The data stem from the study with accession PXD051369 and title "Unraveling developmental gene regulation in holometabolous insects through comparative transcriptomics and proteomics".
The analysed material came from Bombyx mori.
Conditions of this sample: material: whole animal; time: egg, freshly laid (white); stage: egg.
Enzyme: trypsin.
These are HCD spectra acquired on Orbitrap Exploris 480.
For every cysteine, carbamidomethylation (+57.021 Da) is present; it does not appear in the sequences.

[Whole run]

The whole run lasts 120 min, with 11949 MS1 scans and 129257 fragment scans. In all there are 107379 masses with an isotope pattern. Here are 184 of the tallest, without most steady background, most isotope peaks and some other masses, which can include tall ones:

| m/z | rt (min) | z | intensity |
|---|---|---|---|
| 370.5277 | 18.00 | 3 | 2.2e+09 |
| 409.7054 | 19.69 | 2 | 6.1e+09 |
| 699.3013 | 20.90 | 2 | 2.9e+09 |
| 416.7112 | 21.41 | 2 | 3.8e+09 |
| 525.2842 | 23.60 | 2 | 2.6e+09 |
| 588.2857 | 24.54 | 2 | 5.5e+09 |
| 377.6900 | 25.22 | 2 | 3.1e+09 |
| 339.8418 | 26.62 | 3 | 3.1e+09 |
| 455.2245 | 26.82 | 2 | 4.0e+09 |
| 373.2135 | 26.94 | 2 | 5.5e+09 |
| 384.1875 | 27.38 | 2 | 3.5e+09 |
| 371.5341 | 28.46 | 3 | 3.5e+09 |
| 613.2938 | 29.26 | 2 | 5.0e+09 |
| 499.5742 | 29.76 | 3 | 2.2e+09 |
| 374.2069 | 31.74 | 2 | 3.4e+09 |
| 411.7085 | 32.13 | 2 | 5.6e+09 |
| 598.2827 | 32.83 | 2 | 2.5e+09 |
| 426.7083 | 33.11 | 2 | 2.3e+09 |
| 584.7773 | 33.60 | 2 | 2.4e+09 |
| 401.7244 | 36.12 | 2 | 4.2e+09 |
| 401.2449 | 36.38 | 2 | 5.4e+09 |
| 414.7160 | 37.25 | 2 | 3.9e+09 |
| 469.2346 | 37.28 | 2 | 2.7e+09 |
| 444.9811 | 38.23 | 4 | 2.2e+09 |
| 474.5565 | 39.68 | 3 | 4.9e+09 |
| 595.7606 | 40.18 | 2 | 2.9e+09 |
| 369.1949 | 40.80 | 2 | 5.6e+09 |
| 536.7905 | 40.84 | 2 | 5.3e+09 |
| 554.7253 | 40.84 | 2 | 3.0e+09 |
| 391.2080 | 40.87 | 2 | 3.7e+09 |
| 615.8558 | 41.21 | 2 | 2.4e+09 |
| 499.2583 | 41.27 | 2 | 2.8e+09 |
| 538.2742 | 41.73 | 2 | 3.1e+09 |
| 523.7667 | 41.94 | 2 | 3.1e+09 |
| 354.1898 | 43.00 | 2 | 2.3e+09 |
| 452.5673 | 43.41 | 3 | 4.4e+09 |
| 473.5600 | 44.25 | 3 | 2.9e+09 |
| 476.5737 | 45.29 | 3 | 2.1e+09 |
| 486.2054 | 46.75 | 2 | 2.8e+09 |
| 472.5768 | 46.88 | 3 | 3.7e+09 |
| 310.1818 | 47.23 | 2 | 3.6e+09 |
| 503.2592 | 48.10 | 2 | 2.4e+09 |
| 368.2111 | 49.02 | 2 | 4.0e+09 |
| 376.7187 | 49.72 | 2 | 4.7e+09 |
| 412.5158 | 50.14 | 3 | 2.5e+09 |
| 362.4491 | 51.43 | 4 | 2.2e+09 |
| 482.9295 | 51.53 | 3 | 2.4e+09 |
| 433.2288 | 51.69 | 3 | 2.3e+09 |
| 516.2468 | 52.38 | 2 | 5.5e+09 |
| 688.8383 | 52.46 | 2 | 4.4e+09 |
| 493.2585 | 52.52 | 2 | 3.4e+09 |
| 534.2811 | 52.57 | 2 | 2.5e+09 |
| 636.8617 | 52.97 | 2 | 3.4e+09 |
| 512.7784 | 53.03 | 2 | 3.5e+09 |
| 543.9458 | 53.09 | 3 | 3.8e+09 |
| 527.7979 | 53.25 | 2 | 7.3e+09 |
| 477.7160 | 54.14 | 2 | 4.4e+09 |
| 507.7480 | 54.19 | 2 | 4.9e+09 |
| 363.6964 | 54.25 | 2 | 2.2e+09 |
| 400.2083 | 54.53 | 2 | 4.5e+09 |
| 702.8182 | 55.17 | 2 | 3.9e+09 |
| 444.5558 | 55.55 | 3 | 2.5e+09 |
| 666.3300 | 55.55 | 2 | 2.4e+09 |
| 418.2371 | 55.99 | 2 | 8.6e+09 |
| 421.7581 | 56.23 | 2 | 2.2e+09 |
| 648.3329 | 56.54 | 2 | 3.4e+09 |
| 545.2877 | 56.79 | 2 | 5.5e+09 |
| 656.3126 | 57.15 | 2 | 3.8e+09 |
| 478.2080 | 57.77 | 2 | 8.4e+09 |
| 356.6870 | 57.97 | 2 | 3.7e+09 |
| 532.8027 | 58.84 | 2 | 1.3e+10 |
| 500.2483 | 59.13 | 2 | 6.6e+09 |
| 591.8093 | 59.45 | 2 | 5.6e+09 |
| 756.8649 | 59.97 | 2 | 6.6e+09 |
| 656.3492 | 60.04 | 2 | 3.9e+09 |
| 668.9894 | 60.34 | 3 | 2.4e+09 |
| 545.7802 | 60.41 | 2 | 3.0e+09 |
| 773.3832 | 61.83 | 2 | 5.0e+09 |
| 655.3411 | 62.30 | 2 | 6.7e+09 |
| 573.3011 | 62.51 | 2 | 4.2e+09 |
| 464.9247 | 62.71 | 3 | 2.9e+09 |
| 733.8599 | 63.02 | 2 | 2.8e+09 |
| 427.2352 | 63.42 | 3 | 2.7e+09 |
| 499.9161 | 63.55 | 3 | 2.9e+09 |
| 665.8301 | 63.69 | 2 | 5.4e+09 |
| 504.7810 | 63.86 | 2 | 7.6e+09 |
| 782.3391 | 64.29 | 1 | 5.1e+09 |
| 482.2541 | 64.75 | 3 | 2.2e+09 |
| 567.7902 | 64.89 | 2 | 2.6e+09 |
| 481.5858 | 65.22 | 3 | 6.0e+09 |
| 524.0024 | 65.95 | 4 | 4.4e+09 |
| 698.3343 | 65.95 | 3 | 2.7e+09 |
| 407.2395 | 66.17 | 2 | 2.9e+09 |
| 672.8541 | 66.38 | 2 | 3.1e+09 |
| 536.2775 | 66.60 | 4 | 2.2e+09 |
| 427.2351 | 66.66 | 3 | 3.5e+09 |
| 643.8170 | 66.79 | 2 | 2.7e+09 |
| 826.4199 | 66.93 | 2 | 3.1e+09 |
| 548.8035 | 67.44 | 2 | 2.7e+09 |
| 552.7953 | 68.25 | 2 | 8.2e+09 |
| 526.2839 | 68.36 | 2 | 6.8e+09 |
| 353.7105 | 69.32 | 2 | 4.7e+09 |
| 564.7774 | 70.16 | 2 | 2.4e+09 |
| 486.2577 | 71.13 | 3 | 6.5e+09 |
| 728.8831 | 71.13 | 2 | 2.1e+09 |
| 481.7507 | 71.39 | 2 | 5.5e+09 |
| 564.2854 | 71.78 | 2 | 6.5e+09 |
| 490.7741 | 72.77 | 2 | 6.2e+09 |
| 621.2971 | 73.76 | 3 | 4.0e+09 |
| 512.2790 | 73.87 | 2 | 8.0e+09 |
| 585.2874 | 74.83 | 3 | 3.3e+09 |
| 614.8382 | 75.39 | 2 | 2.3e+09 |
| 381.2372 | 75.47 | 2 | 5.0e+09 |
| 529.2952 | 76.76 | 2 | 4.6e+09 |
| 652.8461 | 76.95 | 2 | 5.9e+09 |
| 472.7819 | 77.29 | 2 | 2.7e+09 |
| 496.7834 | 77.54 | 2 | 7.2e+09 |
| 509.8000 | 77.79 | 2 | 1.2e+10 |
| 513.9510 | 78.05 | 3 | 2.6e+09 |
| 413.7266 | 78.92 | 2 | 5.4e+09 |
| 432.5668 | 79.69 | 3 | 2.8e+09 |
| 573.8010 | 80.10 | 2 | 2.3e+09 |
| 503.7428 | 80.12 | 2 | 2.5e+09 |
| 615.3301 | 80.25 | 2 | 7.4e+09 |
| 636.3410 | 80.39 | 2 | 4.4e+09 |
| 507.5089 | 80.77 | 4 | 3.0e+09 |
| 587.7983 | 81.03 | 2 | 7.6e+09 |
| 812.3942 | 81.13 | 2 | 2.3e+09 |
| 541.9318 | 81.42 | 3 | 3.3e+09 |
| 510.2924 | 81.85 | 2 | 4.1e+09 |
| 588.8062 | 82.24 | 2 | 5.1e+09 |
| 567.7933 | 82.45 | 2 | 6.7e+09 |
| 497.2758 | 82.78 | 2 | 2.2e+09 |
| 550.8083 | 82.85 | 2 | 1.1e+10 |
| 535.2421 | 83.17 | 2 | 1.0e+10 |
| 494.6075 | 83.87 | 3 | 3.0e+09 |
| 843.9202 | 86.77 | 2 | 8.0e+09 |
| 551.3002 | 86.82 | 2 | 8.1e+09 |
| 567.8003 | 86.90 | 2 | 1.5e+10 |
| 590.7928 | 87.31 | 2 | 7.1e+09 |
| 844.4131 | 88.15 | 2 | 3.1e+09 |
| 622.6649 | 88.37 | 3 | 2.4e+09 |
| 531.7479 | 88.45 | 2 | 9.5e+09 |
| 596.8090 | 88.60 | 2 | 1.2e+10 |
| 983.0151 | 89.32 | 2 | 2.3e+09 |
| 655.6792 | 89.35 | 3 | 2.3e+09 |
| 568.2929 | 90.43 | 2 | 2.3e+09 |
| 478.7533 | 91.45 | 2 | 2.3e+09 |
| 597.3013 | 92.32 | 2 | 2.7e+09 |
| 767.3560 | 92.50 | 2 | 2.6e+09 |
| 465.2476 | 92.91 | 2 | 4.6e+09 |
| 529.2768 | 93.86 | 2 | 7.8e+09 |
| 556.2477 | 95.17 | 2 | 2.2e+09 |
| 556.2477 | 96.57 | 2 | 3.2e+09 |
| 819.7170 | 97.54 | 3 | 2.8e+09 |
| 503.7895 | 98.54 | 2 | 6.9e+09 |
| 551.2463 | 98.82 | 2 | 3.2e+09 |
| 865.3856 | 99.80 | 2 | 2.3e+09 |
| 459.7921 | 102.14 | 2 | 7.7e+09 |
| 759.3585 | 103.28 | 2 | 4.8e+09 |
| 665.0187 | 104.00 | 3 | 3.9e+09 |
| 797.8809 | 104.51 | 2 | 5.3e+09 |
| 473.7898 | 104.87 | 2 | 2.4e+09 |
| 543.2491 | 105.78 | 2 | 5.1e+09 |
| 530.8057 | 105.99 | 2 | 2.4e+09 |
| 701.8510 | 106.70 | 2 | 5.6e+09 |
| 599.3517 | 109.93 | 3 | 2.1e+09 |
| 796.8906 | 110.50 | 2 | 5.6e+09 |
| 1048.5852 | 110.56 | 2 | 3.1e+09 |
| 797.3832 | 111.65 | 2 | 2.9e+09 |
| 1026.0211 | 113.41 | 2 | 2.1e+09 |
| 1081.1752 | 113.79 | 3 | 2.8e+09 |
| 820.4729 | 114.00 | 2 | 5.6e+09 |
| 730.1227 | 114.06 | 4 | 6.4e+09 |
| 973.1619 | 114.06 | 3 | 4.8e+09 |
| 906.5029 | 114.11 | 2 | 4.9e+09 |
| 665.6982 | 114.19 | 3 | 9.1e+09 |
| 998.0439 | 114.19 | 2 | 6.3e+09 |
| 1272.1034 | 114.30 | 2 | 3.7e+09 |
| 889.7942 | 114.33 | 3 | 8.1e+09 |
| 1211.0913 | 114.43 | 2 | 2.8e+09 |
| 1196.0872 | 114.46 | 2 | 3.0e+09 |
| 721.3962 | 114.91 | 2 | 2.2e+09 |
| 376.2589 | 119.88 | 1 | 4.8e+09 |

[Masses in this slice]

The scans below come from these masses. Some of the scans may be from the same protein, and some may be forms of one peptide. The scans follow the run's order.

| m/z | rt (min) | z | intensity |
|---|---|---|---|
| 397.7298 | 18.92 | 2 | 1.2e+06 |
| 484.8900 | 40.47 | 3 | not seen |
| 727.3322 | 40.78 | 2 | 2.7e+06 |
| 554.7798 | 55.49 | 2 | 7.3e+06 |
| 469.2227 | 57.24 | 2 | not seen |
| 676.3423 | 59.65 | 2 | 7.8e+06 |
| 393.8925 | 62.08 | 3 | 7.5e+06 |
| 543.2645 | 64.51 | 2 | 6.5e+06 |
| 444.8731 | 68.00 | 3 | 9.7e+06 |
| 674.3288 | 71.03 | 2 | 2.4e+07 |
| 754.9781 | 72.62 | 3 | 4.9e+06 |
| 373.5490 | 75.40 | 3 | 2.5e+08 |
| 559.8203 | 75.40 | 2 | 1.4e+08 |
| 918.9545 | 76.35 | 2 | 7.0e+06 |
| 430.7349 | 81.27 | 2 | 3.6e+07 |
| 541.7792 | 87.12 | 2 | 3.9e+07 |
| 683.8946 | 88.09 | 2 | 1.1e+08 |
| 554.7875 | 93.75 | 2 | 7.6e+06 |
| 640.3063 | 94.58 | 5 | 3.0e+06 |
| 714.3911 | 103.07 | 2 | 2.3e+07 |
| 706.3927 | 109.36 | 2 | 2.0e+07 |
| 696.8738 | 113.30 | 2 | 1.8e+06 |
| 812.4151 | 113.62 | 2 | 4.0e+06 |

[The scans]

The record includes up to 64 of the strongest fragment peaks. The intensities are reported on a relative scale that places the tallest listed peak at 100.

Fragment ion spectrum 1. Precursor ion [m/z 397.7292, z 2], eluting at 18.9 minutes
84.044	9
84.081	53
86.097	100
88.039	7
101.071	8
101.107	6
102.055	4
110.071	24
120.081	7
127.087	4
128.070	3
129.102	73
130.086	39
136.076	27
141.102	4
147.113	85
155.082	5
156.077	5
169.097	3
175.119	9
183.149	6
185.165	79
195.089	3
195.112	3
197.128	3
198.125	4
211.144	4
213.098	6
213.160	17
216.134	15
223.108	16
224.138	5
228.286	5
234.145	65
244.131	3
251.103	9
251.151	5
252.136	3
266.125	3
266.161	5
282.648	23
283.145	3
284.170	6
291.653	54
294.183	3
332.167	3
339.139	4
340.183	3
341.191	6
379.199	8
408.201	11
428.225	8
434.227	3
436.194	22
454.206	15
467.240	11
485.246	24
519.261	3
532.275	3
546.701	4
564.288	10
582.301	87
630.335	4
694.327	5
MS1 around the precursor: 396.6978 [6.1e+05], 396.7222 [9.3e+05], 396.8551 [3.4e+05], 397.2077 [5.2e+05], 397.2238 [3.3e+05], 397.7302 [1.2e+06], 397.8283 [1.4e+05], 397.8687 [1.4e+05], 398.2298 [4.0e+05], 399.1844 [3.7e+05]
Fragment matches: 147.113 is y1 +K | 284.170 is y2 +H | 341.191 is y3 +G | 428.225 is y4 +S | 485.246 is y5 +G | 582.301 is y6 +P | 291.653 is y6++ | 213.160 is b2 +VL | 129.102 is y1-H2O | 130.086 is y1-NH3 | 266.161 is y2-H2O | 467.240 is y5-H2O | 564.288 is y6-H2O | 282.648 is y6-H2O++ | 630.335 is b7-H2O | 185.165 is a2 | 127.087 is int(PG-CO) | 155.082 is int(PG) | 183.149 is int(LP-CO) | 195.089 is int(GH) | 211.144 is int(LP) | 339.139 is int(GSGH) | 436.194 is int(PGSGH) | 84.081 is imm(K-NH3) | 86.097 is imm(L/I) | 101.107 is imm(K) | 110.071 is imm(H)
Assignment: VLPGSGHK, 0.95

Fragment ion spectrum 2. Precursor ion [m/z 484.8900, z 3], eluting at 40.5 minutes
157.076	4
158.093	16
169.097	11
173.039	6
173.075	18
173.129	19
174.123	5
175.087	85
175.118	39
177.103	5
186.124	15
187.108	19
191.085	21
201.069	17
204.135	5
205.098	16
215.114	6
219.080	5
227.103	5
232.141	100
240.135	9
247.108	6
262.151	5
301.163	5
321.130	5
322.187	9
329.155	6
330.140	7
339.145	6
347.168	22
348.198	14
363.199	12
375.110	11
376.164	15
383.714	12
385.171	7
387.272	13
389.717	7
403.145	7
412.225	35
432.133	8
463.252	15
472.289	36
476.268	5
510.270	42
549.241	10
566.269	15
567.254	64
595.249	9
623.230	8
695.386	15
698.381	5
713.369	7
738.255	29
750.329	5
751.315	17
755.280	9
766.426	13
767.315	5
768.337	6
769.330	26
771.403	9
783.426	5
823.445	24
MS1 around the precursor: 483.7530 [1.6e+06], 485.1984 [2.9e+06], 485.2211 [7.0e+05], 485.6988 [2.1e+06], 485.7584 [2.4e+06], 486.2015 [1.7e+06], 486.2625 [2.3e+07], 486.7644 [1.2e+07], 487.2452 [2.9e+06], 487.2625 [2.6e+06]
Fragment matches: 175.118 is y1 +R | 472.289 is y4 +PSI | 301.163 is y5++ +E | 698.381 is y6 +P | 595.249 is b5 | 755.280 is b6 +C | 158.093 is y1-NH3 | 738.255 is b6-NH3 | 187.108 is a2 | 567.254 is a5
Assignment: DVEHNCPEPSIR, 0.80; or none of these, 0.20

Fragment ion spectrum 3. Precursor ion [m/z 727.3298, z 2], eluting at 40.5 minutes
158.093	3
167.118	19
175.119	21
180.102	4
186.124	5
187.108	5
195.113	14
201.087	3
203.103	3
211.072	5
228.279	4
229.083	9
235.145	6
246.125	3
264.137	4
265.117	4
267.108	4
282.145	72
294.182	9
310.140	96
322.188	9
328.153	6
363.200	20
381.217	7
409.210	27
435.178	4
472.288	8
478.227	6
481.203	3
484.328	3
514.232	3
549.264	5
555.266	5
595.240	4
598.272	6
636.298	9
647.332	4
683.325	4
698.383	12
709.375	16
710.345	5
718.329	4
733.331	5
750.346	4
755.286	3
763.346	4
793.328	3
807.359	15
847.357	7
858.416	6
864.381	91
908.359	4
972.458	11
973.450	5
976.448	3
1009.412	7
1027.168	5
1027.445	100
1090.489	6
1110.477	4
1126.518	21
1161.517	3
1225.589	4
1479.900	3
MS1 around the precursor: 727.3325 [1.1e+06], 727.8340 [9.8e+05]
Fragment matches: 175.119 is y1 +R | 472.288 is y4 +PSI | 698.383 is y6 +PE | 858.416 is y7 +C | 972.458 is y8 +N | 555.266 is y9++ +H | 481.203 is b4 | 755.286 is b6 +NC | 158.093 is y1-NH3 | 187.108 is a2
Assignment: DVEHNCPEPSIR picked at isotope +1, 0.90

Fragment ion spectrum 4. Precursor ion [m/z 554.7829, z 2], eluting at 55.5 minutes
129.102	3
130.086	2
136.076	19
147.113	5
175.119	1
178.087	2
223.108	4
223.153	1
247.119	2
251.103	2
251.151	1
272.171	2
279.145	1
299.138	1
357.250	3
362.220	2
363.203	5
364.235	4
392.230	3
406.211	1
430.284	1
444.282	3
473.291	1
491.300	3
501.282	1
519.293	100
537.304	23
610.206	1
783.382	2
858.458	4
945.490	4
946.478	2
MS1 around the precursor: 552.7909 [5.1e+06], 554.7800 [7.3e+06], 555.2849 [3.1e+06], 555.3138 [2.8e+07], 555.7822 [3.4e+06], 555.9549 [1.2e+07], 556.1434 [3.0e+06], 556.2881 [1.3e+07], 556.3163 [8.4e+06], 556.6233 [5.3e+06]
Fragment matches: 147.113 is y1 +K | 357.250 is y3 +PI | 444.282 is y4 +S | 858.458 is y8 | 945.490 is y9 +S | 251.103 is b2 +YS | 129.102 is y1-H2O | 130.086 is y1-NH3 | 223.108 is a2 | 136.076 is imm(Y)
Assignment: YSGDEISPIK, 0.90

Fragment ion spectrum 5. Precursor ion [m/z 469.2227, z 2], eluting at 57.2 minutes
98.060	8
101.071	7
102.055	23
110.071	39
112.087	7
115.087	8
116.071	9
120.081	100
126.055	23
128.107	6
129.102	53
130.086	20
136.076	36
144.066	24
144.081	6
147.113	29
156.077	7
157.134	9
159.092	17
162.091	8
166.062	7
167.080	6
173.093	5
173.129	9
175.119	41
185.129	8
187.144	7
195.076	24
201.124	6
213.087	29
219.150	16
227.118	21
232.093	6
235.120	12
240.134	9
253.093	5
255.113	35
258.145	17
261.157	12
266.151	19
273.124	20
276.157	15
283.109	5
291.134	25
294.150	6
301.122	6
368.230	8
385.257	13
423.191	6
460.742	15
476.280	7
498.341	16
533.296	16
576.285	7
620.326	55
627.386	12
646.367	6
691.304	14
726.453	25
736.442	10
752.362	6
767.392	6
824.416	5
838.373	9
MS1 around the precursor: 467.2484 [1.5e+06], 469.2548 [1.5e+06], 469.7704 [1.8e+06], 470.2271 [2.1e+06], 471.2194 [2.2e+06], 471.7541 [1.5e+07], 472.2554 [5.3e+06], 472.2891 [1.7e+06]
Fragment matches: 147.113 is y1 +K | 261.157 is y2 +N | 576.285 is y4 +EW | 691.304 is y5 +D | 838.373 is y6 +F | 129.102 is y1-H2O | 130.086 is y1-NH3 | 219.150 is a2 | 102.055 is imm(E) | 120.081 is imm(F) | 159.092 is imm(W)
Assignment: VFDEWNK, 0.90

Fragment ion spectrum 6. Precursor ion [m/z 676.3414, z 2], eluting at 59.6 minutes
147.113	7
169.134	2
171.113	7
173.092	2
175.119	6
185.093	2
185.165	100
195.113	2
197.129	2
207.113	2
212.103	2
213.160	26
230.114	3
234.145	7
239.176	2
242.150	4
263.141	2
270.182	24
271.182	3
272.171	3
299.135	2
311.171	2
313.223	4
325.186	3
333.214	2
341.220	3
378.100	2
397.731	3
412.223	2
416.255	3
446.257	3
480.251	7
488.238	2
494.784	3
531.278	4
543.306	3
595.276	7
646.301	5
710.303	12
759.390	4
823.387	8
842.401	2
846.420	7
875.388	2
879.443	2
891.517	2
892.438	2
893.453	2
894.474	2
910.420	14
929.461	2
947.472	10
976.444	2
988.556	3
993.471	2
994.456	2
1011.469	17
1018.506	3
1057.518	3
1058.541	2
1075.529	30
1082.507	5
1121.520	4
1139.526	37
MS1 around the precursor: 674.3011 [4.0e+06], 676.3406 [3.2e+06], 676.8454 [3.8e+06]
Fragment matches: 147.113 is y1 +K | 234.145 is y2 +S | 333.214 is y3 +V | 480.251 is y4 +M(ox) | 595.276 is y5 +D | 710.303 is y6 +D | 823.387 is y7 +L | 910.420 is y8 +S | 1011.469 is y9 +T | 1082.507 is y10 +A | 1139.526 is y11 +G | 213.160 is b2 +VI | 270.182 is b3 +G | 341.220 is b4 +A | 531.278 is y5-CH4SO | 646.301 is y6-CH4SO | 759.390 is y7-CH4SO | 846.420 is y8-CH4SO | 947.472 is y9-CH4SO | 1018.506 is y10-CH4SO | 1075.529 is y11-CH4SO | 1121.520 is y11-H2O | 185.165 is a2 | 313.223 is a4 | 171.113 is int(IG) | 173.092 is int(AT) | 212.103 is int(GAT-H2O) | 230.114 is int(GAT) | 242.150 is int(IGA) | 378.100 is int(DDM(ox))
Assignment: VIGATSLDDM(ox)VSK, 0.99

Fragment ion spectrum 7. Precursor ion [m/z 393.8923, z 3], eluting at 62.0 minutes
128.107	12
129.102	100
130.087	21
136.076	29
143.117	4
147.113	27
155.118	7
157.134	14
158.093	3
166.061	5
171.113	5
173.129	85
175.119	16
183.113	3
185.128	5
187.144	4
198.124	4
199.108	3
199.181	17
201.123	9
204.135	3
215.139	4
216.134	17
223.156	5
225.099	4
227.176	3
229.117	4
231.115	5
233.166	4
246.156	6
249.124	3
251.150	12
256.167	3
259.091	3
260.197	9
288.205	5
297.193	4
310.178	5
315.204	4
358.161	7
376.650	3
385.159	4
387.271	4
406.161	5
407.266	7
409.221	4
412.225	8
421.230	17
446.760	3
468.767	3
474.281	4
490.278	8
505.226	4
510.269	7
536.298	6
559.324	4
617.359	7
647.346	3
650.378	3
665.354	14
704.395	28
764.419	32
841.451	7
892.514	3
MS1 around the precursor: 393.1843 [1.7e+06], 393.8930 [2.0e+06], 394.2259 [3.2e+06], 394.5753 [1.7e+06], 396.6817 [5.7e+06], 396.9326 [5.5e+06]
Fragment matches: 147.113 is y1 +K | 260.197 is y2 +L | 407.266 is y3 +F | 204.135 is y3++ | 665.354 is y5 +EE | 764.419 is y6 +V | 892.514 is y7 +K | 446.760 is y7++ | 490.278 is y8++ +S | 201.123 is b2 +TV | 129.102 is y1-H2O | 130.087 is y1-NH3 | 647.346 is y5-H2O | 183.113 is b2-H2O | 173.129 is a2 | 297.193 is int(VSK-H2O) | 315.204 is int(VSK) | 358.161 is int(VEE) | 406.161 is int(EEF) | 505.226 is int(VEEF)
Assignment: TVSKVEEFLK, 0.99

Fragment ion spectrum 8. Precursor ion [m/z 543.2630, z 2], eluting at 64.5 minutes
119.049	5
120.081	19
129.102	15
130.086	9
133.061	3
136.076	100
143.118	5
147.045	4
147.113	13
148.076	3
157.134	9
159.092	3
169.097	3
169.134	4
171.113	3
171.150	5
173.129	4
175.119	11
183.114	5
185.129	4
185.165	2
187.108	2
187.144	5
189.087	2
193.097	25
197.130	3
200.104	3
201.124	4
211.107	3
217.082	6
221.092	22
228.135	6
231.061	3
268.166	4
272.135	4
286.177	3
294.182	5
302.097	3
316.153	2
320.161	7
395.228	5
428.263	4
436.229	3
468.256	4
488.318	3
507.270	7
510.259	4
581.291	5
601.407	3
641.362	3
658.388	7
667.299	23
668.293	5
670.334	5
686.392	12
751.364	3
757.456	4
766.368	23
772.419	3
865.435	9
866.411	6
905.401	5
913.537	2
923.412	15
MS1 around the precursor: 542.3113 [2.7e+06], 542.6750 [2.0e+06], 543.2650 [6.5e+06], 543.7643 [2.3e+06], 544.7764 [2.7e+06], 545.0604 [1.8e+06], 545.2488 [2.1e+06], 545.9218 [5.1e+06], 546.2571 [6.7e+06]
Fragment matches: 175.119 is y1 +R | 436.229 is y3 +FN | 507.270 is y4 +A | 667.299 is y5 +C | 766.368 is y6 +V | 865.435 is y7 +V | 221.092 is b2 +GY | 320.161 is b3 +V | 272.135 is y2-NH3 | 193.097 is a2 | 120.081 is imm(F) | 136.076 is imm(Y)
Assignment: GYVVCAFNR, 0.99

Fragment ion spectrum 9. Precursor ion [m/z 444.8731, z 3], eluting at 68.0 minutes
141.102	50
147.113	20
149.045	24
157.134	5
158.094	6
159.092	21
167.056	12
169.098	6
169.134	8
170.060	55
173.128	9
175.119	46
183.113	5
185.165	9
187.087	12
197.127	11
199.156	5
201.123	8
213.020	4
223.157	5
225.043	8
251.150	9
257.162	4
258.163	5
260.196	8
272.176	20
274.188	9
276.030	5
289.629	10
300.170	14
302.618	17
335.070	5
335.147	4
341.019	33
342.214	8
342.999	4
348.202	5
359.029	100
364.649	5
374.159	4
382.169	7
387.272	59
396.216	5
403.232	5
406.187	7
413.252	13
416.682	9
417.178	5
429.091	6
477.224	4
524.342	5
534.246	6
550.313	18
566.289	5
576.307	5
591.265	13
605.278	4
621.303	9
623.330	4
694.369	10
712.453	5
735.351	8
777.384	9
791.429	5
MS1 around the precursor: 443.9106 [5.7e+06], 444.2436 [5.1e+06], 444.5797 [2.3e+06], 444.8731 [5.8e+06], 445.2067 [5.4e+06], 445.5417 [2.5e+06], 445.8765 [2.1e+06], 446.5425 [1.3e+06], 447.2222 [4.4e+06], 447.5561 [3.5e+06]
Fragment matches: -
Assignment: no confident match

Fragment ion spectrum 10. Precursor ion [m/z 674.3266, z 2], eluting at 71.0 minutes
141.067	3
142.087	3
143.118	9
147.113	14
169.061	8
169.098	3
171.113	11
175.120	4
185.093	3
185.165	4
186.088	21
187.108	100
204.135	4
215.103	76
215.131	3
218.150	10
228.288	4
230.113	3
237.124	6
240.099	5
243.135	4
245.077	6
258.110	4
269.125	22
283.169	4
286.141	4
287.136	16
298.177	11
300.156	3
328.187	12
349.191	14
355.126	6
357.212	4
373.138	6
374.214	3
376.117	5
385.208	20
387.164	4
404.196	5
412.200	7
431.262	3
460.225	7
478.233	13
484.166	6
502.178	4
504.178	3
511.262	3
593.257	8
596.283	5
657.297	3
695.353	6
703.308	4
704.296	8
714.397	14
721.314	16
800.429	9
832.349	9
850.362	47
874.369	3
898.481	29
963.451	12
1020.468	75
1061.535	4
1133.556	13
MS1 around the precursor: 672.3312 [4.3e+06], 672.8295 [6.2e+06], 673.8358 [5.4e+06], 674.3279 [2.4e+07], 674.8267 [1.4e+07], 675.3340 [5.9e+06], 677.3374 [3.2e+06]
Fragment matches: 147.113 is y1 +K | 218.150 is y2 +A | 349.191 is y3 +M | 478.233 is y4 +E | 593.257 is y5 +D | 721.314 is y6 +Q | 850.362 is y7 +E | 963.451 is y8 +I | 1020.468 is y9 +G | 1133.556 is y10 +I | 215.103 is b2 +DV | 328.187 is b3 +I | 385.208 is b4 +G | 460.225 is y4-H2O | 703.308 is y6-H2O | 704.296 is y6-NH3 | 832.349 is y7-H2O | 187.108 is a2 | 357.212 is a4 | 143.118 is int(IG-CO) | 171.113 is int(IG) | 230.113 is int(EQ-CO) | 240.099 is int(EQ-H2O) | 243.135 is int(IE) | 245.077 is int(DE) | 258.110 is int(EQ) | 300.156 is int(GIE) | 355.126 is int(EQD-H2O) | 373.138 is int(EQD) | 376.117 is int(DEM) | 502.178 is int(EQDE) | 504.178 is int(QDEM)
Assignment: DVIGIEQDEMAK, 0.99

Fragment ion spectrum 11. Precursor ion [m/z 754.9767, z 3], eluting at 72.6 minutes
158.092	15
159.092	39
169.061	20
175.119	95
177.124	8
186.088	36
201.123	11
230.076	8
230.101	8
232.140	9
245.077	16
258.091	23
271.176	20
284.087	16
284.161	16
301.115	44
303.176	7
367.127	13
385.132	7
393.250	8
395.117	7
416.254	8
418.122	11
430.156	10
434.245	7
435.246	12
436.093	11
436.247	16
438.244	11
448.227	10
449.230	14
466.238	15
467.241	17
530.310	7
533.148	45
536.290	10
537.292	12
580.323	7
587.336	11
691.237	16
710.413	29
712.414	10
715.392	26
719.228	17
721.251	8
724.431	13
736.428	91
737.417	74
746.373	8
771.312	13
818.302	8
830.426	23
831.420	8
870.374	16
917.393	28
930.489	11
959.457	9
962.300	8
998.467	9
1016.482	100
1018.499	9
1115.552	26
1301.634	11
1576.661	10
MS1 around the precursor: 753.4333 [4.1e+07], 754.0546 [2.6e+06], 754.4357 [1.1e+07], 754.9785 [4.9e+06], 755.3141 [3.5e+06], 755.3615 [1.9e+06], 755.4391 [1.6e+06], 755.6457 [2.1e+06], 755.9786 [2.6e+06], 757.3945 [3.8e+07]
Fragment matches: 393.250 is y3 +FVK | 530.310 is y4 +H | 587.336 is y5 +G | 715.392 is y7 +GA | 830.426 is y8 +D | 959.457 is y9 +E | 1016.482 is y10 +G | 1115.552 is y11 +V | 1301.634 is y12 +W | 917.393 is y16++ | 186.088 is b2 +AN | 301.115 is b3 +D | 430.156 is b4 +E | 962.300 is b8 | 998.467 is y10-H2O | 169.061 is b2-NH3 | 284.087 is b3-NH3 | 158.092 is a2 | 418.122 is int(PCC) | 533.148 is int(PCCD) | 719.228 is int(PCCDW) | 818.302 is int(PCCDWV) | 159.092 is imm(W)
Assignment: ANDEPCCDWVGEDGAGHFVK, 0.99

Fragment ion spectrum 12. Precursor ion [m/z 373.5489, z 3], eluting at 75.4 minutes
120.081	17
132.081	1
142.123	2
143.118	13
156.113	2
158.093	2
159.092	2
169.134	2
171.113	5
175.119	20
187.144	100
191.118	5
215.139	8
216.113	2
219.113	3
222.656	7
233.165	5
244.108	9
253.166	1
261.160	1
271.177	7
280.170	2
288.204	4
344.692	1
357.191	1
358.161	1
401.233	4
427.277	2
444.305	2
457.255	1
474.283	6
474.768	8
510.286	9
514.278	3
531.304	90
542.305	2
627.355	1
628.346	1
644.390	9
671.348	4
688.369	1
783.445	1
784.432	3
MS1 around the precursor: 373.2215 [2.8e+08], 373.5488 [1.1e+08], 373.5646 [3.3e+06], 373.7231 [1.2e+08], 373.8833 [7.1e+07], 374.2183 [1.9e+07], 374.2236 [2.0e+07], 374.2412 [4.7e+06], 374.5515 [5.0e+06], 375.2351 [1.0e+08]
Fragment matches: 175.119 is y1 +R | 444.305 is y3 +LR | 222.656 is y3++ | 280.170 is y4++ +D | 688.369 is y5 +E | 344.692 is y5++ | 401.233 is y6++ +L | 474.768 is y7++ +F | 510.286 is y8++ +A | 171.113 is b2 +VA | 158.093 is y1-NH3 | 427.277 is y3-NH3 | 671.348 is y5-NH3 | 783.445 is y6-H2O | 784.432 is y6-NH3 | 143.118 is a2 | 358.161 is int(LED) | 120.081 is imm(F)
Assignment: VAFLEDLRR, 0.98

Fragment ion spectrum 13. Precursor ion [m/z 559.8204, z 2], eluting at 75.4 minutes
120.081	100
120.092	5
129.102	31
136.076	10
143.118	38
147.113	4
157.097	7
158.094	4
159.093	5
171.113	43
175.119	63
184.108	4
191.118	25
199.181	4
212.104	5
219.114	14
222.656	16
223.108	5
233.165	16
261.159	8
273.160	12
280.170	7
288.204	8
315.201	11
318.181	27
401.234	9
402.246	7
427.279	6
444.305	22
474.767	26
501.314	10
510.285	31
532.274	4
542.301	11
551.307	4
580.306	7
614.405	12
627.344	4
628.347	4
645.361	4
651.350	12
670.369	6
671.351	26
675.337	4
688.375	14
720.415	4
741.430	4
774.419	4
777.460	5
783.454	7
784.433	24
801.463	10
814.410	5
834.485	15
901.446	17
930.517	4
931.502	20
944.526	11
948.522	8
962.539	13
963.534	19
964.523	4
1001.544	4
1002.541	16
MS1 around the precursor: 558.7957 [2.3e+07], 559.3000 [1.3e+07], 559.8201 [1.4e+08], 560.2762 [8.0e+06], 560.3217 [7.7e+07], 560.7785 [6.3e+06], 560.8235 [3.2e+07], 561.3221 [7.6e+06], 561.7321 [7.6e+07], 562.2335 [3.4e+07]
Same neutral mass as scan 12, in a different charge state and at about the same time. Shared peaks include that scan's b2, y1, y3, y4++, y5, y6++, y7++ and y8++.
Fragment matches: 175.119 is y1 +R | 444.305 is y3 +LR | 280.170 is y4++ +D | 688.375 is y5 +E | 801.463 is y6 +L | 401.234 is y6++ | 948.522 is y7 +F | 474.767 is y7++ | 510.285 is y8++ +A | 171.113 is b2 +VA | 318.181 is b3 +F | 675.337 is b6 +LED | 944.526 is b8 +LR | 158.094 is y1-NH3 | 427.279 is y3-NH3 | 670.369 is y5-H2O | 671.351 is y5-NH3 | 783.454 is y6-H2O | 784.433 is y6-NH3 | 930.517 is y7-H2O | 931.502 is y7-NH3 | 1002.541 is y8-NH3 | 542.301 is b5-H2O | 143.118 is a2 | 551.307 is p-NH3++ | 233.165 is int(FL-CO) | 261.159 is int(FL) | 120.081 is imm(F)
Assignment: VAFLEDLRR, 0.95
Probably co-isolated: AFSYAYLER [z=2] - 219.114 is b2 | 580.306 is y4 | 651.350 is y5 | 814.410 is y6 | 901.446 is y7

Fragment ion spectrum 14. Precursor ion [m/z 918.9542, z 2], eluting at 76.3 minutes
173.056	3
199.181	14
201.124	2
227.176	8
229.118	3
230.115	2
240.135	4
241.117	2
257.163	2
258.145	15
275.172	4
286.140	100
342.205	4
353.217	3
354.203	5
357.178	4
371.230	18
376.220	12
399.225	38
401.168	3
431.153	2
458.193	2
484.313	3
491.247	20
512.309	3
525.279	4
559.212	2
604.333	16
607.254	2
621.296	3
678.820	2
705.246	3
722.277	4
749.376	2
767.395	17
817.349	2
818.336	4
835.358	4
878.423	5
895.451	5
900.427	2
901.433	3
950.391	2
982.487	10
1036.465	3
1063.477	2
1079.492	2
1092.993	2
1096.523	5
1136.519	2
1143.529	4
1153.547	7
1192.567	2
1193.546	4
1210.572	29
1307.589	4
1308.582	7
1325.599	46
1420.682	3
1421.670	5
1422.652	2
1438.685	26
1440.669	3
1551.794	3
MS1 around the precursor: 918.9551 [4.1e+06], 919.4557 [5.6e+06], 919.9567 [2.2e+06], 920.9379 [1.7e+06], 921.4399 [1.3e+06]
Fragment matches: 275.172 is y2 +QK | 376.220 is y3 +T | 491.247 is y4 +D | 604.333 is y5 +L | 767.395 is y6 +Y | 895.451 is y7 +Q | 982.487 is y8 +S | 1096.523 is y9 +N | 1153.547 is y10 +G | 1210.572 is y11 +G | 1325.599 is y12 +D | 1438.685 is y13 +I | 173.056 is b2 +GD | 286.140 is b3 +I | 399.225 is b4 +I | 512.309 is b5 +I | 257.163 is y2-H2O | 878.423 is y7-NH3 | 1136.519 is y10-NH3 | 1192.567 is y11-H2O | 1193.546 is y11-NH3 | 1307.589 is y12-H2O | 1308.582 is y12-NH3 | 1420.682 is y13-H2O | 1421.670 is y13-NH3 | 258.145 is a3 | 371.230 is a4 | 484.313 is a5 | 199.181 is int(II-CO) | 201.124 is int(DI-CO) | 227.176 is int(II) | 229.118 is int(DI) | 230.115 is int(TQ) | 342.205 is int(DII)
Assignment: GDIIIDGGNSQYLDTQK, 0.99

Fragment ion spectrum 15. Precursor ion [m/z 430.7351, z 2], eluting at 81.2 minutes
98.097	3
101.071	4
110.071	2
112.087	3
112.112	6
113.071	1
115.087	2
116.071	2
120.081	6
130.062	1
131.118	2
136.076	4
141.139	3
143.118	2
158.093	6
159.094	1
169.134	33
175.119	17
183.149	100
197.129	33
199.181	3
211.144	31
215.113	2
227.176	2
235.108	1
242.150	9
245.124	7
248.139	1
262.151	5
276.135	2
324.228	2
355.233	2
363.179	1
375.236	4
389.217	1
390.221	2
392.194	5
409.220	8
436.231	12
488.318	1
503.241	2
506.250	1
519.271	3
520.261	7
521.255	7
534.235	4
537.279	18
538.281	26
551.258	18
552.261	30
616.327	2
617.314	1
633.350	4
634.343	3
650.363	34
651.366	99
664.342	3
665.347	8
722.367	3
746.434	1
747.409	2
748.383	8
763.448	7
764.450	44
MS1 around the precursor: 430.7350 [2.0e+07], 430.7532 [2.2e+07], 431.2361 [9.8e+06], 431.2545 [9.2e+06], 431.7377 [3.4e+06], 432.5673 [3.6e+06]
Fragment matches: -
Assignment: no reliable match

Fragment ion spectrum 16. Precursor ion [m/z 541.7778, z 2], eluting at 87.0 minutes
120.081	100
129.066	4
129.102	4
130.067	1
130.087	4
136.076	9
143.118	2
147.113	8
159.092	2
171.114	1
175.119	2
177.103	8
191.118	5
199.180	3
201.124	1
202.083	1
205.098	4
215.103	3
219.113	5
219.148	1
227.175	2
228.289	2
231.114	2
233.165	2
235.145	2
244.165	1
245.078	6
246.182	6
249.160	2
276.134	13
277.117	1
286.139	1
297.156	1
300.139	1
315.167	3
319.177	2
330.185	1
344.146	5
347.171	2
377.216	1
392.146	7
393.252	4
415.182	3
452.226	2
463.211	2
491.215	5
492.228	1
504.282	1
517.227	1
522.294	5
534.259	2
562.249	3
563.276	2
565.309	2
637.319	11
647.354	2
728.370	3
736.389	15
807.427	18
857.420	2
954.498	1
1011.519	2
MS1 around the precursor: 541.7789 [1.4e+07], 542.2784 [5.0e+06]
Fragment matches: 147.113 is y1 +K | 246.182 is y2 +V | 393.252 is y3 +F | 522.294 is y4 +E | 637.319 is y5 +D | 736.389 is y6 +V | 807.427 is y7 +A | 954.498 is y8 +F | 1011.519 is y9 +G | 129.066 is b2 +AG | 276.134 is b3 +F | 347.171 is b4 +A | 129.102 is y1-H2O | 130.087 is y1-NH3 | 504.282 is y4-H2O | 319.177 is a4 | 143.118 is int(AV-CO) | 171.114 is int(AV) | 177.103 is int(GF-CO) | 191.118 is int(FA-CO) | 205.098 is int(GF) | 215.103 is int(VD) | 219.113 is int(FA) | 245.078 is int(DE) | 277.117 is int(EF) | 286.139 is int(AVD) | 344.146 is int(VDE) | 392.146 is int(DEF) | 415.182 is int(AVDE) | 491.215 is int(VDEF) | 120.081 is imm(F)
Assignment: AGFAVDEFVK, 0.99

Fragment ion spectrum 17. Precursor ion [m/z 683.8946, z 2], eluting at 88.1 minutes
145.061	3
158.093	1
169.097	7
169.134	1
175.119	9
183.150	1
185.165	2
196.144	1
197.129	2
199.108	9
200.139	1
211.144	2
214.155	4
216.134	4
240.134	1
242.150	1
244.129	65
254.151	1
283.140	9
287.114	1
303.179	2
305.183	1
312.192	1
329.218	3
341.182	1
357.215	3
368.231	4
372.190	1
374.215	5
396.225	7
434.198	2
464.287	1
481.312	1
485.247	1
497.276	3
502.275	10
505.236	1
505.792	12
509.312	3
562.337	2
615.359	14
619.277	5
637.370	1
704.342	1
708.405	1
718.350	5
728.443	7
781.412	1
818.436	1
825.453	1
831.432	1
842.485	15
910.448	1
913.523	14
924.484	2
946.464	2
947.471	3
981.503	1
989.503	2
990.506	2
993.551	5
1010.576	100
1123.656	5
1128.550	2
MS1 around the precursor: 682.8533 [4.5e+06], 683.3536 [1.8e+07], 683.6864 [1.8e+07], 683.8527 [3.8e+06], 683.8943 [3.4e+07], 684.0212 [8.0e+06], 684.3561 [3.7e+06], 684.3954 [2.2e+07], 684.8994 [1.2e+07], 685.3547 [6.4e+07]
Fragment matches: 175.119 is y1 +R | 303.179 is y2 +Q | 374.215 is y3 +A | 502.275 is y4 +Q | 615.359 is y5 +L | 728.443 is y6 +L | 842.485 is y7 +N | 913.523 is y8 +A | 1010.576 is y9 +P | 505.792 is y9++ | 1123.656 is y10 +L | 562.337 is y10++ | 145.061 is b2 +SG | 244.129 is b3 +V | 357.215 is b4 +L | 158.093 is y1-NH3 | 485.247 is y4-NH3 | 825.453 is y7-NH3 | 993.551 is y9-NH3 | 497.276 is y9-NH3++ | 216.134 is a3 | 329.218 is a4 | 169.097 is int(PA) | 183.150 is int(LP-CO) | 211.144 is int(LP) | 214.155 is int(LQ-CO) | 242.150 is int(LQ) | 283.140 is int(PAN) | 396.225 is int(LPAN) | 509.312 is int(PANLL) | 637.370 is int(PANLLQ)
Assignment: SGVLPANLLQAQR, 0.99

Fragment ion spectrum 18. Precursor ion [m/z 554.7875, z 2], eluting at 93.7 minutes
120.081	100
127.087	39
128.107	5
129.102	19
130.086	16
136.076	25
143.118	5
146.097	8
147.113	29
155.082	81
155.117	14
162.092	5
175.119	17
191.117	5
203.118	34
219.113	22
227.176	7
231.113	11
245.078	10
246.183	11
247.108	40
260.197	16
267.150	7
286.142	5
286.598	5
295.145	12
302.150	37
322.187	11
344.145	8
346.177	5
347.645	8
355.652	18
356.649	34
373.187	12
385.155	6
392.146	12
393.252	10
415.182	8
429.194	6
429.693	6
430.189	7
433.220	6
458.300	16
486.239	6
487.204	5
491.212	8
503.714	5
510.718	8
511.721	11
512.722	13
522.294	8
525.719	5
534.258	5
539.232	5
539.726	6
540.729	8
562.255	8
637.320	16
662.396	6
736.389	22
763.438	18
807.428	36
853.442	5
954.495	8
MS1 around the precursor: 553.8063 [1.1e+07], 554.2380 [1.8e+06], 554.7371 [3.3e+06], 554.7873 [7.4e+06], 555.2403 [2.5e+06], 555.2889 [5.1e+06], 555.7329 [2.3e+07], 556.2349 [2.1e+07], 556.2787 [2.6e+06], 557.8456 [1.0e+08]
Against scan 16, this peptide measures about 26.02 Da heavier. Recurring here: scan 16's y1, y2, y3, y4, y5, y6, y7 and y8. Shifted by that mass: scan 16's b2 to 155.082, b3 to 302.150, b4 to 373.187.
Fragment matches: 147.113 is y1 +K | 246.183 is y2 +V | 393.252 is y3 +F | 522.294 is y4 +E | 637.320 is y5 +D | 736.389 is y6 +V | 807.428 is y7 +A | 954.495 is y8 +F | 155.082 is b2 +(+26)-AG | 302.150 is b3 +F | 373.187 is b4 +A | 129.102 is y1-H2O | 130.086 is y1-NH3 | 127.087 is a2 | 191.117 is int(FA-CO) | 219.113 is int(FA) | 245.078 is int(DE) | 286.142 is int(AVD) | 344.145 is int(VDE) | 392.146 is int(DEF) | 415.182 is int(AVDE) | 491.212 is int(VDEF) | 120.081 is imm(F)
Assignment: (+26)-AGFAVDEFVK, 0.90

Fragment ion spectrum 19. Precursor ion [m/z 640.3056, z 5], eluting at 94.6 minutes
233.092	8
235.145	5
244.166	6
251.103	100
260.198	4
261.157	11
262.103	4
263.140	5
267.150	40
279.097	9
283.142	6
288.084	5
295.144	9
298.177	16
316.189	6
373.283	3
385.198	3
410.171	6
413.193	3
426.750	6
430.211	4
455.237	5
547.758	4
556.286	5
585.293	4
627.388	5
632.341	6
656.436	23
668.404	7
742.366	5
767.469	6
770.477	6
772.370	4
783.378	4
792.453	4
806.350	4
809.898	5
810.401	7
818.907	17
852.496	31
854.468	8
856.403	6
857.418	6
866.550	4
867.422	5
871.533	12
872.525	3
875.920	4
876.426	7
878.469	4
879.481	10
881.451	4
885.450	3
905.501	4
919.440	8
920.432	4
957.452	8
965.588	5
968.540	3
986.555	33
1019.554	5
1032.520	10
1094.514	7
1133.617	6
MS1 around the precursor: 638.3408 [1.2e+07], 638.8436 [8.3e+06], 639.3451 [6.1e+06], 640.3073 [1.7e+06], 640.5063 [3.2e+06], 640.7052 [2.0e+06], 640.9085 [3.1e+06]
Fragment matches: 261.157 is y3 +GGK | 455.237 is y5 +GH | 556.286 is y6 +T | 742.366 is y7 +W | 856.403 is y8 +N | 957.452 is y9 +T | 1094.514 is y10 +H | 547.758 is y10++ | 818.907 is y15++ | 875.920 is y16++ +N | 279.097 is b2 +DY | 809.898 is y15-H2O++ | 810.401 is y15-NH3++ | 867.422 is y16-NH3++ | 251.103 is a2 | 283.142 is int(PGQ) | 413.193 is int(FGAH) | 430.211 is int(PGQF) | 876.426 is y16++ 13C
Assignment: DYFGAHTYELLHNPGQFIHTNWTGHGGK, 0.90
Probably co-isolated: FFDTNPSVILK [z=2] - 260.198 is y2 | 295.144 is b2 | 373.283 is y3 | 410.171 is b3 | 656.436 is y6 | 770.477 is y7 | 986.555 is y9 | 1133.617 is y10

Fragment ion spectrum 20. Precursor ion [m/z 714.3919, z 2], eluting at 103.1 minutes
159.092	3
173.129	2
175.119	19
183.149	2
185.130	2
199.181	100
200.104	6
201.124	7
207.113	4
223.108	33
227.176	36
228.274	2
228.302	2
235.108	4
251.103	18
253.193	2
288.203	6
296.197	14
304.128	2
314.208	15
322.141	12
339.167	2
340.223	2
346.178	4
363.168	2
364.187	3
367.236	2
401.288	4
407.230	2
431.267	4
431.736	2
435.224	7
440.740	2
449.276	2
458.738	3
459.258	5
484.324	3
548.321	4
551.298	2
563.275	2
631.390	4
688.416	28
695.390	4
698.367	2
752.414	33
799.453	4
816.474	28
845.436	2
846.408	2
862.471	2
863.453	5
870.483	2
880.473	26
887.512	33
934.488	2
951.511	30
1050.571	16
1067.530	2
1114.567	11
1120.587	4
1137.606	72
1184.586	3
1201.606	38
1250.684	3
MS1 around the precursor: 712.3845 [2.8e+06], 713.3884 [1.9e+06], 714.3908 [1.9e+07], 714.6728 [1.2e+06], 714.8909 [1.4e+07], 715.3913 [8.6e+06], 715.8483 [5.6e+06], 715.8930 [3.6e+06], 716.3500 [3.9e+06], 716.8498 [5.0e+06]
Fragment matches: 175.119 is y1 +R | 288.203 is y2 +L | 401.288 is y3 +L | 548.321 is y4 +M(ox) | 695.390 is y5 +F | 752.414 is y6 +G | 440.740 is y7++ +Q | 951.511 is y8 +A | 1114.567 is y9 +Y | 1201.606 is y10 +S | 227.176 is b2 +LI | 314.208 is b3 +S | 484.324 is y4-CH4SO | 631.390 is y5-CH4SO | 688.416 is y6-CH4SO | 816.474 is y7-CH4SO | 863.453 is y7-NH3 | 887.512 is y8-CH4SO | 934.488 is y8-NH3 | 1050.571 is y9-CH4SO | 1137.606 is y10-CH4SO | 1184.586 is y10-NH3 | 1250.684 is y11-CH4SO | 296.197 is b3-H2O | 459.258 is b4-H2O | 199.181 is a2 | 173.129 is int(IS-CO) | 200.104 is int(AQ) | 201.124 is int(IS) | 207.113 is int(YA-CO) | 223.108 is int(SY-CO) | 235.108 is int(YA) | 251.103 is int(SY) | 304.128 is int(SYA-H2O) | 322.141 is int(SYA) | 346.178 is int(ISY-H2O) | 363.168 is int(YAQ) | 364.187 is int(ISY) | 435.224 is int(ISYA)
Assignment: LISYAQGFM(ox)LLR, 0.99

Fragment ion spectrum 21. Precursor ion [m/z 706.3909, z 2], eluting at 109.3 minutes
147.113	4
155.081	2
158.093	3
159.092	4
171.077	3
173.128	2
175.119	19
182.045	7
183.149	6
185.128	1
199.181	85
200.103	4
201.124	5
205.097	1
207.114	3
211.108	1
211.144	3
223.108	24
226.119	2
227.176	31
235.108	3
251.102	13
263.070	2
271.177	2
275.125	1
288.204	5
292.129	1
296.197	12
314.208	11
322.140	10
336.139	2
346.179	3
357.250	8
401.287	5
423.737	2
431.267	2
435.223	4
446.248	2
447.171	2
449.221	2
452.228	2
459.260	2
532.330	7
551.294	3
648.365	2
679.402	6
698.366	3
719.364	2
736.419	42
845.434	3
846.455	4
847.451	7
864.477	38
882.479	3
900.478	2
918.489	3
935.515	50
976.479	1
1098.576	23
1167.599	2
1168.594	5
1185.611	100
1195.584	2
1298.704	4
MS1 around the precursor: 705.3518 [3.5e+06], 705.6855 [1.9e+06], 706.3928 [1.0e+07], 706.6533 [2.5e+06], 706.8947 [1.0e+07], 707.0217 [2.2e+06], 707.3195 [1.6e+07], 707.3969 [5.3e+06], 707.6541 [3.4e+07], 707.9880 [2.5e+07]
Relative to scan 20, this peptide measures about 16.00 Da lighter. The peaks in common include scan 20's b2, b3, y1, y2 and y3. Shifted by that mass: scan 20's y4 to 532.330, y5 to 679.402, y6 to 736.419, y8 to 935.515, y9 to 1098.576.
Fragment matches: 175.119 is y1 +R | 288.204 is y2 +L | 401.287 is y3 +L | 532.330 is y4 +M | 679.402 is y5 +F | 736.419 is y6 +G | 864.477 is y7 +Q | 935.515 is y8 +A | 1098.576 is y9 +Y | 1185.611 is y10 +S | 1298.704 is y11 +I | 227.176 is b2 +LI | 314.208 is b3 +S | 158.093 is y1-NH3 | 271.177 is y2-NH3 | 847.451 is y7-NH3 | 918.489 is y8-NH3 | 1167.599 is y10-H2O | 1168.594 is y10-NH3 | 296.197 is b3-H2O | 459.260 is b4-H2O | 199.181 is a2 | 173.128 is int(IS-CO) | 200.103 is int(AQ) | 201.124 is int(IS) | 205.097 is int(GF) | 207.114 is int(YA-CO) | 223.108 is int(SY-CO) | 235.108 is int(YA) | 251.102 is int(SY) | 322.140 is int(SYA) | 336.139 is int(GFM) | 435.223 is int(ISYA) | 449.221 is int(GFML)
Assignment: LISYAQGFMLLR, 0.99

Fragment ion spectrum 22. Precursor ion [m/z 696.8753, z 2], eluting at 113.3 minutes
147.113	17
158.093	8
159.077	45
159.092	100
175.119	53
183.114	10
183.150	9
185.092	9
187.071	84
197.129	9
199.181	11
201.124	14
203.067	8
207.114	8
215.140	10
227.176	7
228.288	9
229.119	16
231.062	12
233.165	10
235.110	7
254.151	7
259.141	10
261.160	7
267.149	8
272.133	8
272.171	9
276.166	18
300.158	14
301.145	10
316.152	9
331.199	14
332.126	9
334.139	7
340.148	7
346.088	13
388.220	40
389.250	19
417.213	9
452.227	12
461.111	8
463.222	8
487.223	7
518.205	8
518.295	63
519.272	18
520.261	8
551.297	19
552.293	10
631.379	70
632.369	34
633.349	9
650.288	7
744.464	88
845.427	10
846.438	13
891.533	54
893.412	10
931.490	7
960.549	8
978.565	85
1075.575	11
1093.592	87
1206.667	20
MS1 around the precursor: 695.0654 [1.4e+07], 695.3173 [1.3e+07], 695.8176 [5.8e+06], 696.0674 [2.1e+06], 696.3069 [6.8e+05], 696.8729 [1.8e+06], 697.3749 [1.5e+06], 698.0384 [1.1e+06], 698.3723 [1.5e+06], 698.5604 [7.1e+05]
Fragment matches: 175.119 is y1 +R | 276.166 is y2 +T | 389.250 is y3 +I | 518.295 is y4 +E | 631.379 is y5 +I | 744.464 is y6 +L | 891.533 is y7 +F | 978.565 is y8 +S | 1093.592 is y9 +D | 1206.667 is y10 +L | 187.071 is b2 +GE | 300.158 is b3 +L | 158.093 is y1-NH3 | 259.141 is y2-NH3 | 960.549 is y8-H2O | 1075.575 is y9-H2O | 159.077 is a2 | 197.129 is int(IT-H2O) | 199.181 is int(LI-CO) | 201.124 is int(LD-CO) | 203.067 is int(DS) | 207.114 is int(SF-CO) | 215.140 is int(IT) | 227.176 is int(LI) | 229.119 is int(LD) | 233.165 is int(FL-CO) | 235.110 is int(SF) | 261.160 is int(FL) | 316.152 is int(LDS) | 463.222 is int(LDSF)
Assignment: GELDSFLIEITR, 0.99

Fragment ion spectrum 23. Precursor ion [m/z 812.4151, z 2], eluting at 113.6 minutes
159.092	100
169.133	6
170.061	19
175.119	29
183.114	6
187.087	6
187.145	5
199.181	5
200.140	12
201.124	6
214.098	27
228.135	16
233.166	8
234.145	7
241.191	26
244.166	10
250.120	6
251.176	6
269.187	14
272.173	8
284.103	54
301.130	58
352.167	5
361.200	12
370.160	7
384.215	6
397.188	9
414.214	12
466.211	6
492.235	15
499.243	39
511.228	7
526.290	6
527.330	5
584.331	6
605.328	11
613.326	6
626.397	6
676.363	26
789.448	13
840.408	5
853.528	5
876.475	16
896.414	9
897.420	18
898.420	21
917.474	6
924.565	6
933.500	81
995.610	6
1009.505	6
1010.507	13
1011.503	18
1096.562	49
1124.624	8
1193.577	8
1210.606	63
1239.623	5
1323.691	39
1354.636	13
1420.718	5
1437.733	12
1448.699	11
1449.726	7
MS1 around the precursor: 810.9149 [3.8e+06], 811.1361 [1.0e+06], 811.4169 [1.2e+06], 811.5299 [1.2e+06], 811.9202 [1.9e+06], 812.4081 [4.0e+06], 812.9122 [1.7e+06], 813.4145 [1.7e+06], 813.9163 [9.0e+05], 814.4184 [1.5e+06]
Fragment matches: 175.119 is y1 +R | 361.200 is y2 +W | 492.235 is y3 +M | 605.328 is y4 +L | 676.363 is y5 +A | 789.448 is y6 +I | 876.475 is y7 +S | 933.500 is y8 +G | 1096.562 is y9 +Y | 1210.606 is y10 +N | 1323.691 is y11 +L | 1437.733 is y12 +N | 301.130 is b2 +WN | 414.214 is b3 +L | 1193.577 is y10-NH3 | 1420.718 is y12-NH3 | 284.103 is b2-NH3 | 397.188 is b3-NH3 | 511.228 is b4-NH3 | 183.114 is int(SI-H2O) | 200.140 is int(NL-CO) | 201.124 is int(SI) | 228.135 is int(NL) | 159.092 is imm(W)
Assignment: WNLNYGSIALMWR, 0.90

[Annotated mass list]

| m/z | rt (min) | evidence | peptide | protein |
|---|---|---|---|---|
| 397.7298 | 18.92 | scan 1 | VLPGSGHK | 6-phosphogluconate dehydrogenase, decarboxylating (Q1HPX8) |
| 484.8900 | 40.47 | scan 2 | DVEHNCPEPSIR (uncertain) | Serine palmitoyltransferase 1 (A0A8R1WFJ4), if the peptide is right |
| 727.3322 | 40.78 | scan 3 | DVEHNCPEPSIR picked at isotope +1 | Serine palmitoyltransferase 1 (A0A8R1WFJ4) |
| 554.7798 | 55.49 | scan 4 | YSGDEISPIK | Serine palmitoyltransferase 1 (A0A8R1WFJ4) |
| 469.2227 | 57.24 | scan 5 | VFDEWNK | 6-phosphogluconate dehydrogenase, decarboxylating (Q1HPX8) |
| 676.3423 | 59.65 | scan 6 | VIGATSLDDM(ox)VSK | 6-phosphogluconate dehydrogenase, decarboxylating (Q1HPX8) |
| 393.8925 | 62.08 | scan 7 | TVSKVEEFLK | 6-phosphogluconate dehydrogenase, decarboxylating (Q1HPX8) |
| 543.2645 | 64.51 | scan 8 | GYVVCAFNR | 6-phosphogluconate dehydrogenase, decarboxylating (Q1HPX8) |
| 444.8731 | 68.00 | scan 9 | no label | - |
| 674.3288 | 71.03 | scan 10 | DVIGIEQDEMAK | 6-phosphogluconate dehydrogenase, decarboxylating (Q1HPX8) |
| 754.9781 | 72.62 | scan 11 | ANDEPCCDWVGEDGAGHFVK | 6-phosphogluconate dehydrogenase, decarboxylating (Q1HPX8) |
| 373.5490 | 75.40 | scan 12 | VAFLEDLRR | 6-phosphogluconate dehydrogenase, decarboxylating (Q1HPX8) |
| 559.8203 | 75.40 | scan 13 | VAFLEDLRR | 6-phosphogluconate dehydrogenase, decarboxylating (Q1HPX8) |
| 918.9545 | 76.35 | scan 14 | GDIIIDGGNSQYLDTQK | 6-phosphogluconate dehydrogenase, decarboxylating (Q1HPX8) |
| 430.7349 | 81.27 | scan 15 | no label | - |
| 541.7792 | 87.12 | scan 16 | AGFAVDEFVK | 6-phosphogluconate dehydrogenase, decarboxylating (Q1HPX8) |
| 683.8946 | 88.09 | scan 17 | SGVLPANLLQAQR | 6-phosphogluconate dehydrogenase, decarboxylating (Q1HPX8) |
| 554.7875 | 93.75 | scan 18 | (+26)-AGFAVDEFVK | 6-phosphogluconate dehydrogenase, decarboxylating (Q1HPX8) |
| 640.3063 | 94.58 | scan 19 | DYFGAHTYELLHNPGQFIHTNWTGHGGK | 6-phosphogluconate dehydrogenase, decarboxylating (Q1HPX8) |
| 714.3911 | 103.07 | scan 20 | LISYAQGFM(ox)LLR | 6-phosphogluconate dehydrogenase, decarboxylating (Q1HPX8) |
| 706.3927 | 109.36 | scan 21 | LISYAQGFMLLR | 6-phosphogluconate dehydrogenase, decarboxylating (Q1HPX8) |
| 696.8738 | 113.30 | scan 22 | GELDSFLIEITR | 6-phosphogluconate dehydrogenase, decarboxylating (Q1HPX8) |
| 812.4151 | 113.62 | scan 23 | WNLNYGSIALMWR | 6-phosphogluconate dehydrogenase, decarboxylating (Q1HPX8) |

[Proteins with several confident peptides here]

- Scans 1, 5, 6, 7, 8, 10, 11, 12, 13, 14, 16, 17, 18, 19, 20, 21, 22 and 23: 15 peptides of 6-phosphogluconate dehydrogenase, decarboxylating (733113, Q1HPX8). These scans cover residues 28-46, 54-66, 79-88, 97-113, 166-185, 208-238, 304-311, 317-325, 332-343, 351-363 and 435-475 of its 483 residues.
- Scans 3 and 4: 2 peptides of Serine palmitoyltransferase 1 (101743445, A0A8R1WFJ4). These scans cover residues 355-364 and 403-414 of its 450 residues. Scan 2 may belong here too.